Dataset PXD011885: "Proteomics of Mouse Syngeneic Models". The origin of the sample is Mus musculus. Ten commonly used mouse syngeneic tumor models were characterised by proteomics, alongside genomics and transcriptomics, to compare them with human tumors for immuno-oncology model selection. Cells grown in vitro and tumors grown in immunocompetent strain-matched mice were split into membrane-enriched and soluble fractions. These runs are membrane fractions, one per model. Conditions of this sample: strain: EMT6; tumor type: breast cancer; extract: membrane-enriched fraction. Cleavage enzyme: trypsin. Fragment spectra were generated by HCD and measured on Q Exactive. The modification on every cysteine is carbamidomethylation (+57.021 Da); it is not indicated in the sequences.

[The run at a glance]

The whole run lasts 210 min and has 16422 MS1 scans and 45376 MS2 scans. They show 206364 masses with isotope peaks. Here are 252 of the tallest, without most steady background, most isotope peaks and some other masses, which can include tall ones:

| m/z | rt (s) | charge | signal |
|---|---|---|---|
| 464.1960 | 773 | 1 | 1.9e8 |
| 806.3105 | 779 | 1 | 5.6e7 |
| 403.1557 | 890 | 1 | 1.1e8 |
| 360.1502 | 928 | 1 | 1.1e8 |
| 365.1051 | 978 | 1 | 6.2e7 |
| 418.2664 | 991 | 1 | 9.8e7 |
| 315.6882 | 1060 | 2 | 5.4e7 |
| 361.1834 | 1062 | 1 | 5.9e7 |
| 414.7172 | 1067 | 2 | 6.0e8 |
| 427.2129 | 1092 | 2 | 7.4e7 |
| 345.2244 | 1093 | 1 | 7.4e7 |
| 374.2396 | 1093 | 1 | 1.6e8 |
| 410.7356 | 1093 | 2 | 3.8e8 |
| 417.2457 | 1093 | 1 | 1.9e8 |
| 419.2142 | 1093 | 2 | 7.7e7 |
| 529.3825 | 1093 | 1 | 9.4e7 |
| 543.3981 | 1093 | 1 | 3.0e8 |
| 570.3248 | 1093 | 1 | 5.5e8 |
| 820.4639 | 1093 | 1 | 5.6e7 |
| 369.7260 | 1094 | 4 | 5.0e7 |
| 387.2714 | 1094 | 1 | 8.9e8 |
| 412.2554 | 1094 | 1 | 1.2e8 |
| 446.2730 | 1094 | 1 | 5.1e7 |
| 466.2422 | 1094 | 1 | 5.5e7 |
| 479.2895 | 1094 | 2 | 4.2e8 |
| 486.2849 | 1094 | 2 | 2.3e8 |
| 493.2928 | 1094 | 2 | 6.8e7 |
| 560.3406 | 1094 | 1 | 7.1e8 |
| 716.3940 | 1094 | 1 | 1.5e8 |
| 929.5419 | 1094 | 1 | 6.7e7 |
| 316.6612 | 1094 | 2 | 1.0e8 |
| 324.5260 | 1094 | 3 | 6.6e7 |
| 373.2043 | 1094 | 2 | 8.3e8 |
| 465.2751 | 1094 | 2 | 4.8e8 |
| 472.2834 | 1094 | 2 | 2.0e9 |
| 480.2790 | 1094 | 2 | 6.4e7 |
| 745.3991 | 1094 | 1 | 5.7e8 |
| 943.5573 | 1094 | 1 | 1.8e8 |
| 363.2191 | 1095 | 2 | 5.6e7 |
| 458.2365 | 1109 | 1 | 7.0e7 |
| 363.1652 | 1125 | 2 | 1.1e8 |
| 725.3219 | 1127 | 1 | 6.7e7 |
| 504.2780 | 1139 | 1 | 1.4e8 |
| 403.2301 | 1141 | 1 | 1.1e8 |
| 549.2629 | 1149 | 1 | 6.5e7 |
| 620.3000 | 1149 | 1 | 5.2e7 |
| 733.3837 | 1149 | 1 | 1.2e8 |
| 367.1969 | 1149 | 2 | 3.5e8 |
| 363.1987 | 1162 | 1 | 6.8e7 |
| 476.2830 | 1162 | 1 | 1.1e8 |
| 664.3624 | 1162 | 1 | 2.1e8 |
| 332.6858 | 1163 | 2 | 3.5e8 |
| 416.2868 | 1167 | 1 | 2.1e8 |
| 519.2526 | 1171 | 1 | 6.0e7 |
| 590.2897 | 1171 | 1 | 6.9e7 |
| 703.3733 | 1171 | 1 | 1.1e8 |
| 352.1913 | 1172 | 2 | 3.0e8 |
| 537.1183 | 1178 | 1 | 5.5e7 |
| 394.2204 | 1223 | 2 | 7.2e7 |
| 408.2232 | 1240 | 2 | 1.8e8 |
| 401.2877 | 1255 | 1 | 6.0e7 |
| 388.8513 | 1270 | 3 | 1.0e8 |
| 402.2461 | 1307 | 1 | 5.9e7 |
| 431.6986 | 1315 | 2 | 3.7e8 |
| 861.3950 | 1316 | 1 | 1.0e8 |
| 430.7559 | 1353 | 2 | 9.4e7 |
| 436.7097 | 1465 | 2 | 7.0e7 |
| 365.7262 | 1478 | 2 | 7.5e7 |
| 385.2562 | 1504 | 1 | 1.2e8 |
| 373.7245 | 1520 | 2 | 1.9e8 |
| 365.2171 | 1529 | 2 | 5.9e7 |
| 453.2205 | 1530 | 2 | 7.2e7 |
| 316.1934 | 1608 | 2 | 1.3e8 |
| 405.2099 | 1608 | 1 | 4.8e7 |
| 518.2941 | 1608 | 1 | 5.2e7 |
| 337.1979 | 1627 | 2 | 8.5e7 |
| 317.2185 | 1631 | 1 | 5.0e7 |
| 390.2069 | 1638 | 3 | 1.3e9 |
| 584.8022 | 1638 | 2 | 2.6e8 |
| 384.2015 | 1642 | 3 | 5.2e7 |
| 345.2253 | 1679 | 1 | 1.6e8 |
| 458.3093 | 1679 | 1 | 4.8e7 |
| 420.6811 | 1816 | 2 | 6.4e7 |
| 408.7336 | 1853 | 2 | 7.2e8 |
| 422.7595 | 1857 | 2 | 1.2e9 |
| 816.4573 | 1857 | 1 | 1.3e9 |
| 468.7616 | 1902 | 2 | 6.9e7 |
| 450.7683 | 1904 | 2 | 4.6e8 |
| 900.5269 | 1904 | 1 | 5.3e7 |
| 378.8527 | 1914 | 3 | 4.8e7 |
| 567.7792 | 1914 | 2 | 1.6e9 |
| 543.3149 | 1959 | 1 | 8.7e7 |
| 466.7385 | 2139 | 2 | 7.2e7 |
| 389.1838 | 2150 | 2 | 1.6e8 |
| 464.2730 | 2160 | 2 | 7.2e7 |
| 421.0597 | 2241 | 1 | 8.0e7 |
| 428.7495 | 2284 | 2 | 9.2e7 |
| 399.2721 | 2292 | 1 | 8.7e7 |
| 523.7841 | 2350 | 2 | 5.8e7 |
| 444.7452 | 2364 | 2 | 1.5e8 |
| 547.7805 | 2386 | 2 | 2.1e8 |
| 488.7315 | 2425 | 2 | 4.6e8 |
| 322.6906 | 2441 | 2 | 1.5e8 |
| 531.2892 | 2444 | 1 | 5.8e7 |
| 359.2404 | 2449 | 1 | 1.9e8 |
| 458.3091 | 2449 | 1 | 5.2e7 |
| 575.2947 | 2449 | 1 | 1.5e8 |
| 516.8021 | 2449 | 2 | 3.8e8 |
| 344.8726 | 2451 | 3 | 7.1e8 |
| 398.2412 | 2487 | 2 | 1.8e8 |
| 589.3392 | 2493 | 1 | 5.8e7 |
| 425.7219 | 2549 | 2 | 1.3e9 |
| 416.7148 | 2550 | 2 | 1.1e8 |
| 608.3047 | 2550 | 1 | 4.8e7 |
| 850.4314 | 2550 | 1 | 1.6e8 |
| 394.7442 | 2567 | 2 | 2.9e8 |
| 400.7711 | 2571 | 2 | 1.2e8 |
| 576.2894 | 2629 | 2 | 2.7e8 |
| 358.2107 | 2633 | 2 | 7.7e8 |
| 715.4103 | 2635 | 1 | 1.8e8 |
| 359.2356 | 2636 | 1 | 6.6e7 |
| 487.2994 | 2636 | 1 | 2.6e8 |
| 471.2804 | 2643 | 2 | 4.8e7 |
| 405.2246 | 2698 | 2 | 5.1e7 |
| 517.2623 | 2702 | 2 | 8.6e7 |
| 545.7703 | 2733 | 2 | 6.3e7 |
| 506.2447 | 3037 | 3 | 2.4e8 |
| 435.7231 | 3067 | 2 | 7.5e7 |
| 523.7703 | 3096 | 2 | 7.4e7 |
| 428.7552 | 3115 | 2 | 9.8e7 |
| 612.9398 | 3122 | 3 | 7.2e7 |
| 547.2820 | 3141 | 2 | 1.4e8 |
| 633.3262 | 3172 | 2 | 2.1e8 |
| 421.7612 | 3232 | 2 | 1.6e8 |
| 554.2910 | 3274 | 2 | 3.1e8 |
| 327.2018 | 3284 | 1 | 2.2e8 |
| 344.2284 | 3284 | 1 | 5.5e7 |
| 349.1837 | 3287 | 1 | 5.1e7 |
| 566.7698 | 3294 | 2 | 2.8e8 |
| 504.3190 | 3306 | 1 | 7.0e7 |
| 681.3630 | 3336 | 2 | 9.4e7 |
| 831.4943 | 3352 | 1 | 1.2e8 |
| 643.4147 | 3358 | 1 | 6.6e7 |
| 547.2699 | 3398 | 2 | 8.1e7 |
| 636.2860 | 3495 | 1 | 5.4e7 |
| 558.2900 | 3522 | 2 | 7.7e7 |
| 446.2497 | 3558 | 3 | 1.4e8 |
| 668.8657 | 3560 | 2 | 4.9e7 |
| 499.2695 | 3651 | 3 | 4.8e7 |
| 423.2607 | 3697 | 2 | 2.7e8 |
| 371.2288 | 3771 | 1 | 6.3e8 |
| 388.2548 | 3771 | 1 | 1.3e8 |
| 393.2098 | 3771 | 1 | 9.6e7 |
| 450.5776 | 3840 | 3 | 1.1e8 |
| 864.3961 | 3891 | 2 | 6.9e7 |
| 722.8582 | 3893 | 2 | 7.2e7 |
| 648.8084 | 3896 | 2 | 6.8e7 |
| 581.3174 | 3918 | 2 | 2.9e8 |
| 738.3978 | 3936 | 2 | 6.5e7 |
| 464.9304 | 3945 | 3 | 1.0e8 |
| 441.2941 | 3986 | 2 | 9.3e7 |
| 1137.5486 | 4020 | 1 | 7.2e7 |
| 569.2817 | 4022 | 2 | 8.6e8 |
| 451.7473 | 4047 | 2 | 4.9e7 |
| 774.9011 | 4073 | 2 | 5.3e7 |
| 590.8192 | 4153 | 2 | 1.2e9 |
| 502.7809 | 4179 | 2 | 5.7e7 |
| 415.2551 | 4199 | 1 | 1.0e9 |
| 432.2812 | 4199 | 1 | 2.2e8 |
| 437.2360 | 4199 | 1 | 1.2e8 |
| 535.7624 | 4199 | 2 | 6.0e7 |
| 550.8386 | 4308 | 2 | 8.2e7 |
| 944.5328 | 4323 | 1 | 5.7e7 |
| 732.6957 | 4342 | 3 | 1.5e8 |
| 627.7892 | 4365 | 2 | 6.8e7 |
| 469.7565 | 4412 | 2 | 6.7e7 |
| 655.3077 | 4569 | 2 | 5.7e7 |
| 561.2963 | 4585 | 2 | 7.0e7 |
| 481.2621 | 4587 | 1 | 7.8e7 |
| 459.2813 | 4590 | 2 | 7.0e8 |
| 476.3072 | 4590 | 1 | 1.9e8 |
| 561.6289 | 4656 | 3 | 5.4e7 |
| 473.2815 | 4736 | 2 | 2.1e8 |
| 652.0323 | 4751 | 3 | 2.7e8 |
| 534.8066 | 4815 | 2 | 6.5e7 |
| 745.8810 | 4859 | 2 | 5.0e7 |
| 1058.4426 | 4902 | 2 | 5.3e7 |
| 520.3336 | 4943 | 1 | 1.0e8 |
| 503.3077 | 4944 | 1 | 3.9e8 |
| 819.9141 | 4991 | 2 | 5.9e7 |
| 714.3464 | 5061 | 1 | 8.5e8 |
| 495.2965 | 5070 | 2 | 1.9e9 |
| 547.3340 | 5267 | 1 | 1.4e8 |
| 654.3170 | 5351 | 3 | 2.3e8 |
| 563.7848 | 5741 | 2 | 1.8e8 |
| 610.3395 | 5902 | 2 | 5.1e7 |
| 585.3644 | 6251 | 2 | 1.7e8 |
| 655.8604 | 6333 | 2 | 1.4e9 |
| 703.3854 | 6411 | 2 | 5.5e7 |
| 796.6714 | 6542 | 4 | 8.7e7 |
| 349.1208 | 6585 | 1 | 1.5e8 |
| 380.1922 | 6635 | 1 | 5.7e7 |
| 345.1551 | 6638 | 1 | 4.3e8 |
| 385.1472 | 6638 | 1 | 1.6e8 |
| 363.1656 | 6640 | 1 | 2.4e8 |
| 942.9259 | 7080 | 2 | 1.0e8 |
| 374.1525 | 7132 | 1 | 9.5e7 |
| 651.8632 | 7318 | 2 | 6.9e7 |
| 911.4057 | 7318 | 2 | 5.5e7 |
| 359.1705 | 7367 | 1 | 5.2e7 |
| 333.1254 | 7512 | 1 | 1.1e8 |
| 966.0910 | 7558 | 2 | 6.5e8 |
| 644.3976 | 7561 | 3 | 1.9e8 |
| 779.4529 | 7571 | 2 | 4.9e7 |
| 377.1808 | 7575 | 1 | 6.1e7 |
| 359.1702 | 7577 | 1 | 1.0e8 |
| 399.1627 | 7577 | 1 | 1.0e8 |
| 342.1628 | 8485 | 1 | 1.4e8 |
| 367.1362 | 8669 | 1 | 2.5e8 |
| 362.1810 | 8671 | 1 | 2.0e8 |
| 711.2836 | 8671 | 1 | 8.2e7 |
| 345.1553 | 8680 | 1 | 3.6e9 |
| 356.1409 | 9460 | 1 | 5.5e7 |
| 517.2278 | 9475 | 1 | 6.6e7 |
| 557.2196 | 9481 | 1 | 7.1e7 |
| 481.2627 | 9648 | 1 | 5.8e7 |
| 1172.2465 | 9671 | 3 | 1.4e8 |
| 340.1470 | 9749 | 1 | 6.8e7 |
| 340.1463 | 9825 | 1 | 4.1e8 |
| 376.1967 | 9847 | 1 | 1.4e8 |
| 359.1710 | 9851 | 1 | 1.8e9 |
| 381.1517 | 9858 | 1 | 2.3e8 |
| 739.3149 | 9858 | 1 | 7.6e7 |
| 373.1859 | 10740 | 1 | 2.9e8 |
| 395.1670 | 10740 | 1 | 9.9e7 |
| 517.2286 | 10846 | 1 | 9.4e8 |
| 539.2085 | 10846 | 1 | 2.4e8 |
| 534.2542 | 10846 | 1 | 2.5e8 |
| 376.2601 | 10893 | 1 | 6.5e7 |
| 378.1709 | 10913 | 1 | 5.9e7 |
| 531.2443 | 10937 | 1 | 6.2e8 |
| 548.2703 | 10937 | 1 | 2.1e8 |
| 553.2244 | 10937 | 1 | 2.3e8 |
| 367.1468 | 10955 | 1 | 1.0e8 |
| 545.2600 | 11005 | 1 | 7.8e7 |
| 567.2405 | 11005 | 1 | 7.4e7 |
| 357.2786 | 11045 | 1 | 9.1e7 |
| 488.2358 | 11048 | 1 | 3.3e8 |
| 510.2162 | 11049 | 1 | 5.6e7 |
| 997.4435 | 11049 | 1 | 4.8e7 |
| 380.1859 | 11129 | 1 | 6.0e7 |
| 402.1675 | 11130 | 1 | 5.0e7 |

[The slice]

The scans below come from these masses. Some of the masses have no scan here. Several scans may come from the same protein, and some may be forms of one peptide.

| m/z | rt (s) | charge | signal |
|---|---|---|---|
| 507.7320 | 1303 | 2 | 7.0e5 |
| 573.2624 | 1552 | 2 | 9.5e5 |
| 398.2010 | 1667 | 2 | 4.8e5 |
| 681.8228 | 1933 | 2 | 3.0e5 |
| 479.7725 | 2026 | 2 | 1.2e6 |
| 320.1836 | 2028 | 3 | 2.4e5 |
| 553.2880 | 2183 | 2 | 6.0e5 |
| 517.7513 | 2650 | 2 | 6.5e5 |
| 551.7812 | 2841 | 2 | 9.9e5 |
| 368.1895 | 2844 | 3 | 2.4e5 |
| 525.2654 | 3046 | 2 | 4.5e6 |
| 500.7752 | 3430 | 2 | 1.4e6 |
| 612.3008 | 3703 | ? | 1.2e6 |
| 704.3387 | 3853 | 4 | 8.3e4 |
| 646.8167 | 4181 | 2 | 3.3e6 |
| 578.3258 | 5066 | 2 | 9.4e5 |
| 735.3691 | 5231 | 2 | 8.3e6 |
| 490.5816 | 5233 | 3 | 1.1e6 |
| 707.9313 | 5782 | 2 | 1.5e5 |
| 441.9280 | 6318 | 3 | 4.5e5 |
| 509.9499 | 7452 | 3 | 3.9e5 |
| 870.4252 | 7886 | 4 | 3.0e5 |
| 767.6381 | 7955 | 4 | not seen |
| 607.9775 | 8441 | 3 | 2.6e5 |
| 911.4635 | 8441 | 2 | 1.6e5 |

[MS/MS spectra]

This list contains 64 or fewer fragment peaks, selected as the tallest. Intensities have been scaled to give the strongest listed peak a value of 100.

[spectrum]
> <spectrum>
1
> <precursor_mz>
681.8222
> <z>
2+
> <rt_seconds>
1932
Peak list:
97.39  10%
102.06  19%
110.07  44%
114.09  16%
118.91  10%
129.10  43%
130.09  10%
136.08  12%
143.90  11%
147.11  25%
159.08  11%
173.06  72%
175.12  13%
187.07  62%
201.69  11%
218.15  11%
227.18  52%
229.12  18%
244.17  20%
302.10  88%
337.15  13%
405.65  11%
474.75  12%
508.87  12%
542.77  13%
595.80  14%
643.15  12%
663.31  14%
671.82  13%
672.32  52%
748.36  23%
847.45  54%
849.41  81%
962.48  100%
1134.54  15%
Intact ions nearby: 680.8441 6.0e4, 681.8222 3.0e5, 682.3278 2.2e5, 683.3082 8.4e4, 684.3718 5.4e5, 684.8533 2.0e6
Leading candidate: GDEVDGTDEVAKK
Match probability: 90%
From: Poly [ADP-ribose] polymerase (Parp1, Q921K2)
Interpreted peaks:
y9: 962.48
b3: 302.10
b2: 173.06
y8: 847.45
y1-H2O: 129.10
y1: 147.11
E immonium: 102.06
y11^2: 595.80
y1-NH3: 130.09

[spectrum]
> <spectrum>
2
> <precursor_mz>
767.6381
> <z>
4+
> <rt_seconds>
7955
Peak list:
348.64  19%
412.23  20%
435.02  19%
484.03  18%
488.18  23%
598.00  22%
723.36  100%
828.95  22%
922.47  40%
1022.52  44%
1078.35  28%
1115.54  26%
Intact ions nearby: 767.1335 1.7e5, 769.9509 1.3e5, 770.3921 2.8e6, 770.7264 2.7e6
Leading candidate: CMLPHLVASVVQHIAGEEAEGIDGQIYK picked at isotope +3
Match probability: 55%
From: HEAT repeat-containing protein 1 (Heatr1, G3X9B1), if the peptide is right
Interpreted peaks:
y6: 723.36
y9: 1022.52
b8: 922.47
b15^2: 828.95

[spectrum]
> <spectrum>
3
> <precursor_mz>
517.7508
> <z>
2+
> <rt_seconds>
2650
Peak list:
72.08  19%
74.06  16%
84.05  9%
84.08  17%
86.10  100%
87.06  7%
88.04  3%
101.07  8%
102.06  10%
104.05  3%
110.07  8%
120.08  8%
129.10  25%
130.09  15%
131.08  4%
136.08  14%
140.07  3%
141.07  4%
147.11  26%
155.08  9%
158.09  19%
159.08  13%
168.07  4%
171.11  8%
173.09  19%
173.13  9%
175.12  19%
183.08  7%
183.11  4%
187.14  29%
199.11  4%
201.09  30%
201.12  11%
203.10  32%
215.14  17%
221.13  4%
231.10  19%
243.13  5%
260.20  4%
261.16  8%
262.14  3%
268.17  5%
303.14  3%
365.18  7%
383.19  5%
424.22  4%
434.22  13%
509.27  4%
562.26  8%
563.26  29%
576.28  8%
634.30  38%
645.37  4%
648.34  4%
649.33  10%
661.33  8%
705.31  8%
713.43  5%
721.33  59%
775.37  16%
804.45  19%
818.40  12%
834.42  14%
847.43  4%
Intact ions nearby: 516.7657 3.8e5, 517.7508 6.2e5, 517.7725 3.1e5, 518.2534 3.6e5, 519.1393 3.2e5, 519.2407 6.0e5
Leading candidate: EALSAECVR
Match probability: 99%
From: Tyrosine--tRNA ligase, mitochondrial (Yars2, Q8BYL4)
Interpreted peaks:
L/I immonium: 86.10
y6: 721.33
y5: 634.30
b2: 201.09
y4: 563.26
y1-NH3: 158.09
y1: 175.12
a2: 173.09
V immonium: 72.08
y7: 834.42
y3: 434.22
int. SA: 159.08
int. LS: 201.12
a1: 102.06
E-H2O immonium: 84.05
int. LS-CO: 173.13
b2-H2O: 183.08
b4-H2O: 383.19
int. SA-H2O: 141.07
int. SA-CO: 131.08
int. LS-H2O: 183.11

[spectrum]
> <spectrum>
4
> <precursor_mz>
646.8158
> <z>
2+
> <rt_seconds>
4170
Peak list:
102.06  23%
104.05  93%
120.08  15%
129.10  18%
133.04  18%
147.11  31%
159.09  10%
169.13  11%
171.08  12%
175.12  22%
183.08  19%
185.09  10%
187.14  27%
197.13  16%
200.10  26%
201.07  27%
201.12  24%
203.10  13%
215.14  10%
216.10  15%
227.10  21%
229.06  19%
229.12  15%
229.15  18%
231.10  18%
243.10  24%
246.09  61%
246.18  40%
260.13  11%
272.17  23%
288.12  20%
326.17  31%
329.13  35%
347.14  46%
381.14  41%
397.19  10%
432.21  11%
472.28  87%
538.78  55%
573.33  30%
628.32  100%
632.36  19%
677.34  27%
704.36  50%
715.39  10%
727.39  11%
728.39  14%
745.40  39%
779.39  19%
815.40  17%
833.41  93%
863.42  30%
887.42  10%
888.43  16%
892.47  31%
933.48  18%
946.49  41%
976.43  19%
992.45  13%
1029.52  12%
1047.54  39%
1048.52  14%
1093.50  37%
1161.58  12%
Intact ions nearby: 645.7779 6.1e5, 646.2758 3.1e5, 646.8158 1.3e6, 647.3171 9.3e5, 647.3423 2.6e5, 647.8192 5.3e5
Leading candidate: MNTLEMTPEVK
Match probability: 99%
From: Heme oxygenase 1 (Hmox1, P14901)
Interpreted peaks:
y7: 833.41
M immonium: 104.05
y4: 472.28
b2: 246.09
y6: 704.36
b3: 347.14
y8: 946.49
y2: 246.18
y9: 1047.54
b3-H2O: 329.13
int. PEV: 326.17
y1: 147.11
y5: 573.33
int. TL-CO: 187.14
int. EV-CO: 201.12
E immonium: 102.06
int. PE: 227.10
b2-NH3: 229.06
y1-H2O: 129.10
y2-NH3: 229.15
y7-H2O: 815.40
int. TL-H2O: 197.13
int. NT: 216.10
int. EV: 229.12
y10: 1161.58
int. TL: 215.14

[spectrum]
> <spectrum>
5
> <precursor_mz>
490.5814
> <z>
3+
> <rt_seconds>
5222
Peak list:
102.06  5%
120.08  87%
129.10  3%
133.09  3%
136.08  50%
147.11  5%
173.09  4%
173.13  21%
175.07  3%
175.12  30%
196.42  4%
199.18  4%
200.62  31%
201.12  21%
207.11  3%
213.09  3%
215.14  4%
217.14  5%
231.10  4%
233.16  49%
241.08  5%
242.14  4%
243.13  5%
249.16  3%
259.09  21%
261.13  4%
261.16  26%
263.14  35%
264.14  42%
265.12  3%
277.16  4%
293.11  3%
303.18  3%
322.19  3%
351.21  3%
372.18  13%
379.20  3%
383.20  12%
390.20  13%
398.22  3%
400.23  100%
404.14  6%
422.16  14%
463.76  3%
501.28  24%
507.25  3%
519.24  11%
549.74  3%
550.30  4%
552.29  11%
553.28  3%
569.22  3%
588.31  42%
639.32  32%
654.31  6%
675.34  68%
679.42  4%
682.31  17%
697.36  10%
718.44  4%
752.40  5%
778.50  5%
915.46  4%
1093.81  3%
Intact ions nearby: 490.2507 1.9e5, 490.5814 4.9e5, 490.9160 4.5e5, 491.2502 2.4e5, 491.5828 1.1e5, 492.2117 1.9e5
Leading candidate: FLEEYLSSTPQR
Match probability: 99%
From: Dolichyl-diphosphooligosaccharide--protein glycosyltransferase subunit DAD1 (Dad1, P61804)
Interpreted peaks:
y3: 400.23
F immonium: 120.08
y6: 675.34
Y immonium: 136.08
a2: 233.16
y5: 588.31
y3^2: 200.62
y1: 175.12
b2: 261.16
y4: 501.28
int. EE: 259.09
int. LS-CO: 173.13
int. LS: 201.12
b5: 682.31
int. EEY: 422.16
int. LEE: 372.18
b3: 390.20
y3-NH3: 383.20
b4: 519.24
int. EEY-H2O: 404.14
a5: 654.31
int. LE: 243.13
int. EE-H2O: 241.08
E immonium: 102.06
y4-H2O^2: 242.14
int. LE-CO: 215.14
int. YL: 277.16
int. EE-CO: 231.10
int. EY: 293.11
y2: 303.18
int. SS: 175.07
int. YL-CO: 249.16
int. EY-CO: 265.12

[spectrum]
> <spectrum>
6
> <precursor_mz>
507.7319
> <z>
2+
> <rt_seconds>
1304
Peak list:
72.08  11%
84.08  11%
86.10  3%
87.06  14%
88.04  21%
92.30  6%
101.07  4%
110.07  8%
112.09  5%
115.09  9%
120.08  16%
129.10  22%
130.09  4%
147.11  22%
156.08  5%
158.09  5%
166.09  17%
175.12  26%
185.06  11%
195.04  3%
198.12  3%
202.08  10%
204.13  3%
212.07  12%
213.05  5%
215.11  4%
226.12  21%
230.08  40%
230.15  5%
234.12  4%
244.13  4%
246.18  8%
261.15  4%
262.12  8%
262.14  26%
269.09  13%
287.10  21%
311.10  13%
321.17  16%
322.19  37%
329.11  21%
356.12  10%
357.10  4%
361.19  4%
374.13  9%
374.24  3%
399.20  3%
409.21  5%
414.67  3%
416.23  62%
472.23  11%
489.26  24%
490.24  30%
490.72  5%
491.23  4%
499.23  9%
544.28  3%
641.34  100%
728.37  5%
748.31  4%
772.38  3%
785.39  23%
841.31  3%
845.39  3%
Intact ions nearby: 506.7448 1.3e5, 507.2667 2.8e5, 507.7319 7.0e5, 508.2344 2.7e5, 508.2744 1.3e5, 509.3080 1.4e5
Leading candidate: DNGSPQPGSR
Match probability: 90%
From: Endoplasmic reticulum transmembrane helix translocase (Atp13a1, Q9EPE9)
Interpreted peaks:
y6: 641.34
y4: 416.23
b2: 230.08
y1: 175.12
y8: 785.39
b3: 287.10
int. PQ: 226.12
a1: 88.04
y6^2: 321.17
N immonium: 87.06
b3-H2O: 269.09
b2-H2O: 212.07
a2: 202.08
b4-H2O: 356.12
b4: 374.13
y1-NH3: 158.09
b2-NH3: 213.05
R-NH3 immonium: 112.09
y7: 728.37
b4-NH3: 357.10
Q immonium: 101.07
y4-NH3: 399.20
int. PQ-CO: 198.12
y5: 544.28

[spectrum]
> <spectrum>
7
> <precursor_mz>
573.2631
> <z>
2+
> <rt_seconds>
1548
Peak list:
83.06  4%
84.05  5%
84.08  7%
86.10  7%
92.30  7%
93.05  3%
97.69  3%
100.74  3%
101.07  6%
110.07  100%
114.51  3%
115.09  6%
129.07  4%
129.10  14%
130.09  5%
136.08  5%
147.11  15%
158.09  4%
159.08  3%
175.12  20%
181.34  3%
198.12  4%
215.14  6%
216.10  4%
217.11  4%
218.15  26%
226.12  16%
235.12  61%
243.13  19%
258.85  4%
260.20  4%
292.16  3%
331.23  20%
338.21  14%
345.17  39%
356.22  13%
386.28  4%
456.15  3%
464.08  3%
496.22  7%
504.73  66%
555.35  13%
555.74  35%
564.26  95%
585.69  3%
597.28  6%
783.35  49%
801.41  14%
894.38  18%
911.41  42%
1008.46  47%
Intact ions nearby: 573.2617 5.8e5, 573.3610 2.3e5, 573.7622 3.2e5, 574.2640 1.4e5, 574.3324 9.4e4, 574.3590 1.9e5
Leading candidate: HPQGEQMYR
Match probability: 99%
From: Plectin (Plec, Q9QXS1)
Interpreted peaks:
H immonium: 110.07
precursor-H2O^2: 564.26
y8^2: 504.73
b2: 235.12
y6: 783.35
y8: 1008.46
y7: 911.41
b3-H2O: 345.17
y1: 175.12
y7-NH3: 894.38
int. PQ: 226.12
y8-NH3^2: 496.22
y4: 597.28
Q immonium: 101.07
Y immonium: 136.08
E-H2O immonium: 84.05
b2-H2O: 217.11
int. PQ-CO: 198.12
y1-NH3: 158.09

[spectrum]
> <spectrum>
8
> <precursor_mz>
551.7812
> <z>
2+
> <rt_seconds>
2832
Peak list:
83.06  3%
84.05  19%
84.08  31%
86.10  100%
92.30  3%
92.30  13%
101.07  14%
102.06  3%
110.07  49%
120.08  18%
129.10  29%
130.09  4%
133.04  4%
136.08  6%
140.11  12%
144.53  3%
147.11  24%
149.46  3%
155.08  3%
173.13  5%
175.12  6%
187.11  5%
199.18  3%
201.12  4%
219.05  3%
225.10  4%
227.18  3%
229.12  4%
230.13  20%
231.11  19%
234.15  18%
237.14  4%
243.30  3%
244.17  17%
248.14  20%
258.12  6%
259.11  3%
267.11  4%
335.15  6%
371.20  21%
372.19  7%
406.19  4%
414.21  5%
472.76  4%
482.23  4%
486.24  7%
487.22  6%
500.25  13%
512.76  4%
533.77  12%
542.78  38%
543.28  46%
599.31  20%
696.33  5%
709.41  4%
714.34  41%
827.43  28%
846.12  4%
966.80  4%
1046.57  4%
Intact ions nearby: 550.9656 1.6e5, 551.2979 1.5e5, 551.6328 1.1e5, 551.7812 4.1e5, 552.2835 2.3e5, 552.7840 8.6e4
Leading candidate: QFLDVEHSK
Match probability: 99%
From: Fatty acid synthase (Fasn, P19096)
Interpreted peaks:
L/I immonium: 86.10
H immonium: 110.07
precursor-H2O^2+i: 543.28
y6: 714.34
precursor-H2O^2: 542.78
K-NH3 immonium: 84.08
y1-H2O: 129.10
y7: 827.43
y1: 147.11
y3: 371.20
y5: 599.31
a2: 248.14
E-H2O immonium: 84.05
F immonium: 120.08
y2: 234.15
a1: 101.07
y4: 500.25
b4-H2O: 486.24
b3-NH3: 372.19
b2-H2O: 258.12
b4-NH3: 487.22
y6-H2O: 696.33
y7^2: 414.21
int. HS: 225.10
int. LD: 229.12
int. LD-CO: 201.12
y4-H2O: 482.23
y1-NH3: 130.09
int. EH: 267.11
b2-NH3: 259.11
E immonium: 102.06

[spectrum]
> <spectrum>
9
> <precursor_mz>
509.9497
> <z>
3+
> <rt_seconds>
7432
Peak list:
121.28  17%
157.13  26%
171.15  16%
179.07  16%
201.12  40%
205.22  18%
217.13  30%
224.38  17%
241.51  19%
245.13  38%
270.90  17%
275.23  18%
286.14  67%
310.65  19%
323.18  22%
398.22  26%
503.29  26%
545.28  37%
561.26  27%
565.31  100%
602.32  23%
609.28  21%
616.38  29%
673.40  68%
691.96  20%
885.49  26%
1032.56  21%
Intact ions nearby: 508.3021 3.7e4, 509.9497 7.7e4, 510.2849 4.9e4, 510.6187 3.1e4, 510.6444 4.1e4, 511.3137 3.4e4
Leading candidate: DGIIPFLQVFGHGK
Match probability: 90%
From: Solute carrier family 12 member 7 (Slc12a7, Q9WVL3)
Interpreted peaks:
y10^2: 565.31
b3: 286.14
y5: 545.28
y4: 398.22
y8: 885.49
y3-H2O: 323.18
y9: 1032.56

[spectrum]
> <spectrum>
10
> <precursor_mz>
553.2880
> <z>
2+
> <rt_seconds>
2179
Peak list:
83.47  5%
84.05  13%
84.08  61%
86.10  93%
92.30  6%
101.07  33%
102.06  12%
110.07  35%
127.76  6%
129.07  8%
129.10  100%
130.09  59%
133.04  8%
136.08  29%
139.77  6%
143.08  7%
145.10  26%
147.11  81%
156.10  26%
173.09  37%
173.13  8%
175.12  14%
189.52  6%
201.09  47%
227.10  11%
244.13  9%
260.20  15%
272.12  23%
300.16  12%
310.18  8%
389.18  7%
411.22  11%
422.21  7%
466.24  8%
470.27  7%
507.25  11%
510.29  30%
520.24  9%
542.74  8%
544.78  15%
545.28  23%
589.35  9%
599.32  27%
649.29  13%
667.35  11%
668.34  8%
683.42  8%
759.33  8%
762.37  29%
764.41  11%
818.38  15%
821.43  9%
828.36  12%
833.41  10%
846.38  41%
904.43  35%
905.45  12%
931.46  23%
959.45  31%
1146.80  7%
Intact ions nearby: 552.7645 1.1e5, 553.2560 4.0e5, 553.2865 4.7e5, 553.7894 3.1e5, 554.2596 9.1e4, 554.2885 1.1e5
Leading candidate: REALECSLK
Match probability: 98%
From: Endoplasmic reticulum transmembrane helix translocase (Atp13a1, Q9EPE9)
Interpreted peaks:
y1-H2O: 129.10
L/I immonium: 86.10
y1: 147.11
K-NH3 immonium: 84.08
y1-NH3: 130.09
b7: 846.38
b8: 959.45
b5: 599.32
y8-H2O: 931.46
a7: 818.38
y2: 260.20
precursor-NH3^2: 544.78
E-H2O immonium: 84.05
E immonium: 102.06
b7-H2O: 828.36
b5^2: 300.16
y4: 507.25
C(cam) immonium: 133.04
b4: 470.27

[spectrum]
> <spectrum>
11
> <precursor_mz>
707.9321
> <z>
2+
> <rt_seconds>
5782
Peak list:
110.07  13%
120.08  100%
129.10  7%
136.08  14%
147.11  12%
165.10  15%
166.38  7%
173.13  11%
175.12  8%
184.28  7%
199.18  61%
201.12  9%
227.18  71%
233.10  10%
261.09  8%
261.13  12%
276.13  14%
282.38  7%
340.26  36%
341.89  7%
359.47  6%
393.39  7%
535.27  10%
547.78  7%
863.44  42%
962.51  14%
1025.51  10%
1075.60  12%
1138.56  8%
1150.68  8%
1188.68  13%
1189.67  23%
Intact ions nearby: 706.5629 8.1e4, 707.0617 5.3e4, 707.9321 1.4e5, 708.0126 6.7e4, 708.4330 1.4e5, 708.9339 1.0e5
Leading candidate: LILLVTQVTASEK
Match probability: 99%
From: WD repeat-containing protein 43 (Wdr43, Q6ZQL4)
Interpreted peaks:
b2: 227.18
a2: 199.18
y8: 863.44
b3: 340.26
y9: 962.51
y11: 1188.68
y10: 1075.60
y1: 147.11
int. VT-CO: 173.13
y5: 535.27
int. VT: 201.12
y1-H2O: 129.10

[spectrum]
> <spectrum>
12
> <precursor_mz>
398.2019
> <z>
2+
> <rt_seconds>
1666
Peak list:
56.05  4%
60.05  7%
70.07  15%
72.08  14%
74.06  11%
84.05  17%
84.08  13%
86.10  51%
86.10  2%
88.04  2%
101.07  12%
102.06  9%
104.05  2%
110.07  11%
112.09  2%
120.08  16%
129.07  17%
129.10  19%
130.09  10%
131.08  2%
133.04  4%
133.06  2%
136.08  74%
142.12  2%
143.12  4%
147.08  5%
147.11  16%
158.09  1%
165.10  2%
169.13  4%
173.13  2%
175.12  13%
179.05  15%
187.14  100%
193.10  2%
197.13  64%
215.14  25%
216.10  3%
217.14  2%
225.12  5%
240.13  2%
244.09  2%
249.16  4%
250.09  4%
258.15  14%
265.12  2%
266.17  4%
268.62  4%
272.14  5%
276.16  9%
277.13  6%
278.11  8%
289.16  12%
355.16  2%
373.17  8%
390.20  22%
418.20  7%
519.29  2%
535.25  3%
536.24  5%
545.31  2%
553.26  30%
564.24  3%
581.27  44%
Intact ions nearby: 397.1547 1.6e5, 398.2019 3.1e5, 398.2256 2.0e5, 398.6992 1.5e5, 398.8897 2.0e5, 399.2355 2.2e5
Leading candidate: TLMESSK
Match probability: 25%
Other possibilities: NKYGGEK (20%)
Another sequence also explains some of the peaks.
From: Coiled-coil domain-containing protein 90B, mitochondrial (Ccdc90b, Q8C3X2), if the peptide is right
Interpreted peaks for the first candidate:
a2: 187.14
b2-H2O: 197.13
L/I immonium: 86.10
y5: 581.27
b2: 215.14
y1-H2O: 129.10
E-H2O immonium: 84.05
y1: 147.11
K-NH3 immonium: 84.08
a1: 74.06
y1-NH3: 130.09
E immonium: 102.06
S immonium: 60.05
y5-NH3: 564.24
M immonium: 104.05

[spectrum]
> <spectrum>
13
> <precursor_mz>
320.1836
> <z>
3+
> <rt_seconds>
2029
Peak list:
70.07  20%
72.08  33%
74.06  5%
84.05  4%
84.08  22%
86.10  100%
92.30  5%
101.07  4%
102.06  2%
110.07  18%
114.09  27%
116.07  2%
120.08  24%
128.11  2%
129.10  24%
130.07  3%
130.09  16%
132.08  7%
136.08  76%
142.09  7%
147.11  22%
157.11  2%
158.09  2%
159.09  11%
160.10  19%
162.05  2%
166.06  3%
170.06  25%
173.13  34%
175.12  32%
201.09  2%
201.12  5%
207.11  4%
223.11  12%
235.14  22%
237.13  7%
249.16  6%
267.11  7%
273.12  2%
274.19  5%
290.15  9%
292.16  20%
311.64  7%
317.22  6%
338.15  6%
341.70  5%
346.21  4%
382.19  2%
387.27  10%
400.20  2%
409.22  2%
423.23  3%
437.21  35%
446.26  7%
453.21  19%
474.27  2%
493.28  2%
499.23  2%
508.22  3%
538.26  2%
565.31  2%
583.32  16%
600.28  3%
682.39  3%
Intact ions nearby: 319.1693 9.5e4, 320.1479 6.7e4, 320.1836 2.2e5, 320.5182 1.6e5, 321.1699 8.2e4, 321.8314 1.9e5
Leading candidate: LYVHEAVK
Match probability: 99%
From: Plectin (Plec, Q9QXS1)
Interpreted peaks:
L/I immonium: 86.10
Y immonium: 136.08
int. VHEA: 437.21
V immonium: 72.08
y1-H2O: 129.10
K-NH3 immonium: 84.08
y1: 147.11
y5^2: 292.16
H immonium: 110.07
y1-NH3: 130.09
y5: 583.32
int. HE: 267.11
int. VH: 237.13
y4: 446.26
y3: 317.22
a2: 249.16
int. HEA: 338.15
y1^2: 74.06
y6^2: 341.70
E-H2O immonium: 84.05
y7^2: 423.23
y6: 682.39
int. YVH: 400.20
int. EA: 201.09
y5-H2O: 565.31
E immonium: 102.06

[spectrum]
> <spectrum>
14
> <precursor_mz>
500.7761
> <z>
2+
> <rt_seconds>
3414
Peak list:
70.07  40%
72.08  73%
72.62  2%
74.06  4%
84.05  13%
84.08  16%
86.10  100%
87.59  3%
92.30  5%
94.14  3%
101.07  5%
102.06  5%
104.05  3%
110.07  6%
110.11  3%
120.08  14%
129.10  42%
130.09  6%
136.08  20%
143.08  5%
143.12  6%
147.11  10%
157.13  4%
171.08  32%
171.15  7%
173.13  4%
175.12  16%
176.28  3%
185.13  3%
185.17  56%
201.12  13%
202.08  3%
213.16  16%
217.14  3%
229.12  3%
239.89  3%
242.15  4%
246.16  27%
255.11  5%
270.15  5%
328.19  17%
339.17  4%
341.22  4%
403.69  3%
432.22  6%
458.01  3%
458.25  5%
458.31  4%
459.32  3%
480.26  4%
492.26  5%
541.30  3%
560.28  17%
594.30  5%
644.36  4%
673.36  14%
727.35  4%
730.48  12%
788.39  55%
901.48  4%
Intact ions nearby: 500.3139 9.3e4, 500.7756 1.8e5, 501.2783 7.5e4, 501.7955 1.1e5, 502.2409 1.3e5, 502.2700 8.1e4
Leading candidate: VLDLQADAR
Match probability: 99%
From: Endoplasmic reticulum transmembrane helix translocase (Atp13a1, Q9EPE9)
Interpreted peaks:
L/I immonium: 86.10
V immonium: 72.08
a2: 185.17
y7: 788.39
y2: 246.16
y5: 560.28
b3: 328.19
y1: 175.12
b2: 213.16
y6: 673.36
Q-NH3 immonium: 84.05
int. LD-CO: 201.12
y4: 432.22
Q immonium: 101.07
precursor-NH3^2: 492.26
y8: 901.48
int. LQ: 242.15
int. LD: 229.12

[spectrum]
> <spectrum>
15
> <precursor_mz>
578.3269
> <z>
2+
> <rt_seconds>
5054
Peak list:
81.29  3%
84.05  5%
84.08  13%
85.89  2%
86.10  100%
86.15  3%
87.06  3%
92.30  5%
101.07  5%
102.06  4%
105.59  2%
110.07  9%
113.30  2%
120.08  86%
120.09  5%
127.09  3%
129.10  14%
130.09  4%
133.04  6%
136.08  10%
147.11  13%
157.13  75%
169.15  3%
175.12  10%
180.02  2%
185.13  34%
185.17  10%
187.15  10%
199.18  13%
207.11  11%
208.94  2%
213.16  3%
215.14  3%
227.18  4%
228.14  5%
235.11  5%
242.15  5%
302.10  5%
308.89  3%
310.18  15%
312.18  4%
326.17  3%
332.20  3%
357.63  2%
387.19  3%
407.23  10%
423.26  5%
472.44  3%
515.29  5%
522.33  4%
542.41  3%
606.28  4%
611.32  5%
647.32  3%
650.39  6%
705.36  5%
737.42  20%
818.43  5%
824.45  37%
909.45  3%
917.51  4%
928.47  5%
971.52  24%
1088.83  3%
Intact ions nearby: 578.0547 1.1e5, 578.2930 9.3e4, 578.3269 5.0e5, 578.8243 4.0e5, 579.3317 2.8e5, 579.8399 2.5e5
Leading candidate: ALFSSGAVLYK
Match probability: 99%
From: Squalene monooxygenase (Sqle, P52019)
Interpreted peaks:
L/I immonium: 86.10
F immonium: 120.08
a2: 157.13
y8: 824.45
b2: 185.13
y9: 971.52
y7: 737.42
y2: 310.18
y1-H2O: 129.10
K-NH3 immonium: 84.08
y1: 147.11
int. FS-CO: 207.11
int. VL-CO: 185.17
Y immonium: 136.08
y6: 650.39
y3: 423.26
int. GAV: 228.14
int. FS: 235.11
y4: 522.33
y1-NH3: 130.09
b3: 332.20
int. VL: 213.16

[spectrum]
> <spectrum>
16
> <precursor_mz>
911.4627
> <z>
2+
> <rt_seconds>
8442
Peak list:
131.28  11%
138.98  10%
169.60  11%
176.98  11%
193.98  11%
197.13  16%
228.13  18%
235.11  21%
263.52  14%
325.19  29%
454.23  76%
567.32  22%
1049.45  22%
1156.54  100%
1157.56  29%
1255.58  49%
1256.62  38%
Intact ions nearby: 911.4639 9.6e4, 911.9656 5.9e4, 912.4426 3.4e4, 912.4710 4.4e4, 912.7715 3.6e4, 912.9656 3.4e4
Leading candidate: PVQELVGMIFDVESMK
Match probability: 90%
From: Poly [ADP-ribose] polymerase (Parp1, Q921K2)
Interpreted peaks:
y10: 1156.54
b4: 454.23
y11: 1255.58
b3: 325.19
b5: 567.32
int. VQ: 228.13
b2: 197.13

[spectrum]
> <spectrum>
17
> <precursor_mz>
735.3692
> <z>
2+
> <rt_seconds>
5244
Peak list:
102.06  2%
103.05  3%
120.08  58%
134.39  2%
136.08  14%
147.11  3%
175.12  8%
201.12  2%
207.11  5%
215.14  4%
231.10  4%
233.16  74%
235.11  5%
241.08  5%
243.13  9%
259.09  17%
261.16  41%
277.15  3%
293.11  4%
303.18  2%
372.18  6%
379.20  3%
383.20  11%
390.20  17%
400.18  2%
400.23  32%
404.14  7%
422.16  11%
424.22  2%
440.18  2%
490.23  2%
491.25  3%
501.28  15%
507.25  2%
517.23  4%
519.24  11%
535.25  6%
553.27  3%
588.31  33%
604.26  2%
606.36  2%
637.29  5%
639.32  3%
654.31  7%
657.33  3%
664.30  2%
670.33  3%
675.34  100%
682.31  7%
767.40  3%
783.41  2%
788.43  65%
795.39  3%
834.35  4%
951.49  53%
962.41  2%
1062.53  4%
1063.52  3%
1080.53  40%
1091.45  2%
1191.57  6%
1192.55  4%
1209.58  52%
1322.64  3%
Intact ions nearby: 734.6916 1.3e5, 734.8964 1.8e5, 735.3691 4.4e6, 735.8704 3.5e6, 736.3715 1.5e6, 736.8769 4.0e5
Same neutral mass as scan 5, in a different charge state and at about the same time. Shared peaks include scan 5's b4, b5, y1, y2, y3, y4, y5 and y6.
Leading candidate: FLEEYLSSTPQR
Match probability: 99%
From: Dolichyl-diphosphooligosaccharide--protein glycosyltransferase subunit DAD1 (Dad1, P61804)
Interpreted peaks:
y6: 675.34
a2: 233.16
y7: 788.43
F immonium: 120.08
y8: 951.49
y10: 1209.58
b2: 261.16
y9: 1080.53
y5: 588.31
y3: 400.23
b3: 390.20
int. EE: 259.09
y4: 501.28
Y immonium: 136.08
y3-NH3: 383.20
b4: 519.24
int. EEY: 422.16
int. LE: 243.13
y1: 175.12
int. EEY-H2O: 404.14
a5: 654.31
b5: 682.31
int. LEE: 372.18
y10-H2O: 1191.57
int. EE-H2O: 241.08
int. EY: 293.11
int. LE-CO: 215.14
y10-NH3: 1192.55
int. EE-CO: 231.10
a4: 491.25
a6: 767.40
int. YL: 277.15
y6-H2O: 657.33
b6: 795.39
E immonium: 102.06
int. LS: 201.12
b5-H2O: 664.30
y2: 303.18

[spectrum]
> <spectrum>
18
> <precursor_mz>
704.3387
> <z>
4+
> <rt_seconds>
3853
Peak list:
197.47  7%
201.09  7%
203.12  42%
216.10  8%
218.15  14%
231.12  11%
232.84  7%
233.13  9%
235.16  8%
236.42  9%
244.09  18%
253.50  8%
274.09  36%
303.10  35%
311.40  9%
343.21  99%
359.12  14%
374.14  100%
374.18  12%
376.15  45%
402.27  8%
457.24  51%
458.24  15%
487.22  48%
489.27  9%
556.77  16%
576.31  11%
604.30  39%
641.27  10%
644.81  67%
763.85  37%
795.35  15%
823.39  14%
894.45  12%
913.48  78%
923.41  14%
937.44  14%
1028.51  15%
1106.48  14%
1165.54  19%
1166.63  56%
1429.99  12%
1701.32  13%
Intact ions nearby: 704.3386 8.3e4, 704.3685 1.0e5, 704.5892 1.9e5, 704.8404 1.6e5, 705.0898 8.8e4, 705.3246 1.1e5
Leading candidate: VMVHHPQGPELDADPYDPTEKDPAR
Match probability: 90%
From: a variant or close relative of Nucleolar complex protein 4 homolog (Noc4l, Q8BHY2)
Interpreted peaks:
y3: 343.21
y8: 913.48
y11^2: 644.81
y8^2: 457.24
int. DPY: 376.15
a2: 203.12
b5: 604.30
b14^2: 763.85
y21-H2O^2: 1165.54
b10^2: 556.77
y9: 1028.51
y4: 458.24
b20-NH3^2: 1106.48
b2: 231.12
a5: 576.31

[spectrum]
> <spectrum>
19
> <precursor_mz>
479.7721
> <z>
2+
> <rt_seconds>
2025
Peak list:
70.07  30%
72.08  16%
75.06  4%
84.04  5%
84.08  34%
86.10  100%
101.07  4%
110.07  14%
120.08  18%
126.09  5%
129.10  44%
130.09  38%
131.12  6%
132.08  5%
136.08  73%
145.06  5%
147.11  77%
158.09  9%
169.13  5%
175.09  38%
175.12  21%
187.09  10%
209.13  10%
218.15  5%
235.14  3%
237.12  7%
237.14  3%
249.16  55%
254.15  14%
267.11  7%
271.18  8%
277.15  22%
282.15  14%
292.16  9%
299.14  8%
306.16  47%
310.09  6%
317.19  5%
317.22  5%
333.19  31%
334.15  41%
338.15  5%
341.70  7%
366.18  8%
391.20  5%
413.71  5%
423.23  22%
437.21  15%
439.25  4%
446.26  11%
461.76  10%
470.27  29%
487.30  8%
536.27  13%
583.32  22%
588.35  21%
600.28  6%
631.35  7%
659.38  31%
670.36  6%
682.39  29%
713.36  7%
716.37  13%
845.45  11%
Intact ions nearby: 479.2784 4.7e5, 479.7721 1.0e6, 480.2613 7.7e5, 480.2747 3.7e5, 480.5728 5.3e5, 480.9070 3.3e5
Same neutral mass as scan 13, in a different charge state and at about the same time. The peaks in common include scan 13's y1, y3, y4, y5, y5^2, y6, y6^2 and y7^2.
Leading candidate: LYVHEAVK
Match probability: 99%
From: Plectin (Plec, Q9QXS1)
Interpreted peaks:
L/I immonium: 86.10
y1: 147.11
Y immonium: 136.08
a2: 249.16
y1-H2O: 129.10
y1-NH3: 130.09
K-NH3 immonium: 84.08
y6: 682.39
y7^2: 423.23
y5: 583.32
b2: 277.15
V immonium: 72.08
int. VHEA: 437.21
H immonium: 110.07
y7: 845.45
y4: 446.26
y5^2: 292.16
int. VHE: 366.18
int. HE: 267.11
y6^2: 341.70
b6: 713.36
E-H2O immonium: 84.04
y3: 317.22
int. HEA: 338.15

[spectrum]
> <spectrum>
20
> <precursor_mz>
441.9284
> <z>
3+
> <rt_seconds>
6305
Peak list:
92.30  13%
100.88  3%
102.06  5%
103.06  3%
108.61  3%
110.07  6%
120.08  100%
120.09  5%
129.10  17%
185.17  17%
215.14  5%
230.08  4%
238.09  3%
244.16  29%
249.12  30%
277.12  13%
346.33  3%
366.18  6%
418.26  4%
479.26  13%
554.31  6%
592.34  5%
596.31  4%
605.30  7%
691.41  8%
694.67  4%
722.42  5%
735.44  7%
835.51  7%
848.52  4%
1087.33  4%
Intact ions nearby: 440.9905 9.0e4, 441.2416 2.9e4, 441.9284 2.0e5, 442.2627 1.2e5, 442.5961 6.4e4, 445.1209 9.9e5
Leading candidate: FELVIDHLIPK
Match probability: 90%
From: HEAT repeat-containing protein 1 (Heatr1, G3X9B1)
Interpreted peaks:
F immonium: 120.08
a2: 249.12
y2: 244.16
y1-H2O: 129.10
b2: 277.12
int. IDHL: 479.26
y7: 835.51
H immonium: 110.07
int. IDH: 366.18
y6: 722.42
E immonium: 102.06
y7^2: 418.26

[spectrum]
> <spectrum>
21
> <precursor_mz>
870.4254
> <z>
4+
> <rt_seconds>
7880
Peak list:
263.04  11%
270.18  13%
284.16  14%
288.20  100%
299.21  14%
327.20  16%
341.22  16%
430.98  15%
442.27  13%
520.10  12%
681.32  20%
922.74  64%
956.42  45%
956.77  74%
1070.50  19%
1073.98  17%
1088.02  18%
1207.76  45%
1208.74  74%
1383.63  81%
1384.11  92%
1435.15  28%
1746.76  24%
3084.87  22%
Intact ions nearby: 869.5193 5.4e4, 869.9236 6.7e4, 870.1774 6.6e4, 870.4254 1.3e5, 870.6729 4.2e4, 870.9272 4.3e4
Leading candidate: AVVGGLLTPEDDHSLLISHFCEYLEYDDIR picked at isotope +2
Match probability: 60%
From: Nucleolar complex protein 4 homolog (Noc4l, Q8BHY2), if the peptide is right
Interpreted peaks:
y2: 288.20
y22^2: 1383.63
y22^3: 922.74
y23^3: 956.42
y13: 1746.76
y5: 681.32
int. GGLL: 341.22
b4: 327.20
a4: 299.21
b3: 270.18

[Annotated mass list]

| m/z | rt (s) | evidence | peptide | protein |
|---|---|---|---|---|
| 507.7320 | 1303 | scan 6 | DNGSPQPGSR | Atp13a1 |
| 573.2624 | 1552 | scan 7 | HPQGEQMYR | Plec |
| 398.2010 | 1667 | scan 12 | TLMESSK (only a guess) | Ccdc90b, if the peptide is right |
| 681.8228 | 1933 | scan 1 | GDEVDGTDEVAKK | Parp1 |
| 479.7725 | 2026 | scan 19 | LYVHEAVK | Plec |
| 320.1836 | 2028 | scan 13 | LYVHEAVK | Plec |
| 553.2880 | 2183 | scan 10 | REALECSLK | Atp13a1 |
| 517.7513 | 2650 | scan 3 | EALSAECVR | Yars2 |
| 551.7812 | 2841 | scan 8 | QFLDVEHSK | Fasn |
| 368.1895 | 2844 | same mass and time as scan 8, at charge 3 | QFLDVEHSK | Fasn |
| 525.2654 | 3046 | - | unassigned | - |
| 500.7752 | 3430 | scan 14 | VLDLQADAR | Atp13a1 |
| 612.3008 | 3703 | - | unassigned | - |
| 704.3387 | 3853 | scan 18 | VMVHHPQGPELDADPYDPTEKDPAR | a variant or close relative of Noc4l |
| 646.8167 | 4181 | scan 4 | MNTLEMTPEVK | Hmox1 |
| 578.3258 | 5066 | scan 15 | ALFSSGAVLYK | Sqle |
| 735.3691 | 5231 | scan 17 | FLEEYLSSTPQR | Dad1 |
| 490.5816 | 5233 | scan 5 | FLEEYLSSTPQR | Dad1 |
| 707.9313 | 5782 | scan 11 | LILLVTQVTASEK | Wdr43 |
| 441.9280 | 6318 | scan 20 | FELVIDHLIPK | Heatr1 |
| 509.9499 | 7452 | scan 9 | DGIIPFLQVFGHGK | Slc12a7 |
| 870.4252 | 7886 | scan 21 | AVVGGLLTPEDDHSLLISHFCEYLEYDDIR picked at isotope +2 (uncertain) | Noc4l, if the peptide is right |
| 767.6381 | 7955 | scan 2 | CMLPHLVASVVQHIAGEEAEGIDGQIYK picked at isotope +3 (uncertain) | Heatr1, if the peptide is right |
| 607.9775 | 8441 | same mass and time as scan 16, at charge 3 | PVQELVGMIFDVESMK | Parp1 |
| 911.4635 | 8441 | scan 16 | PVQELVGMIFDVESMK | Parp1 |

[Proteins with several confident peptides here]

- Scans 1 and 16: 2 peptides of Poly [ADP-ribose] polymerase (Parp1, Q921K2). These scans cover residues 210-222 and 668-683 of its 1014 residues.
- Scans 6, 10 and 14: 3 peptides of Endoplasmic reticulum transmembrane helix translocase (Atp13a1, Q9EPE9). These scans cover residues 19-28, 369-377 and 703-711 of its 1200 residues.
- Scans 7, 13 and 19: 2 peptides of Plectin (Plec, Q9QXS1). These scans cover residues 612-620 and 3551-3558 of its 4691 residues.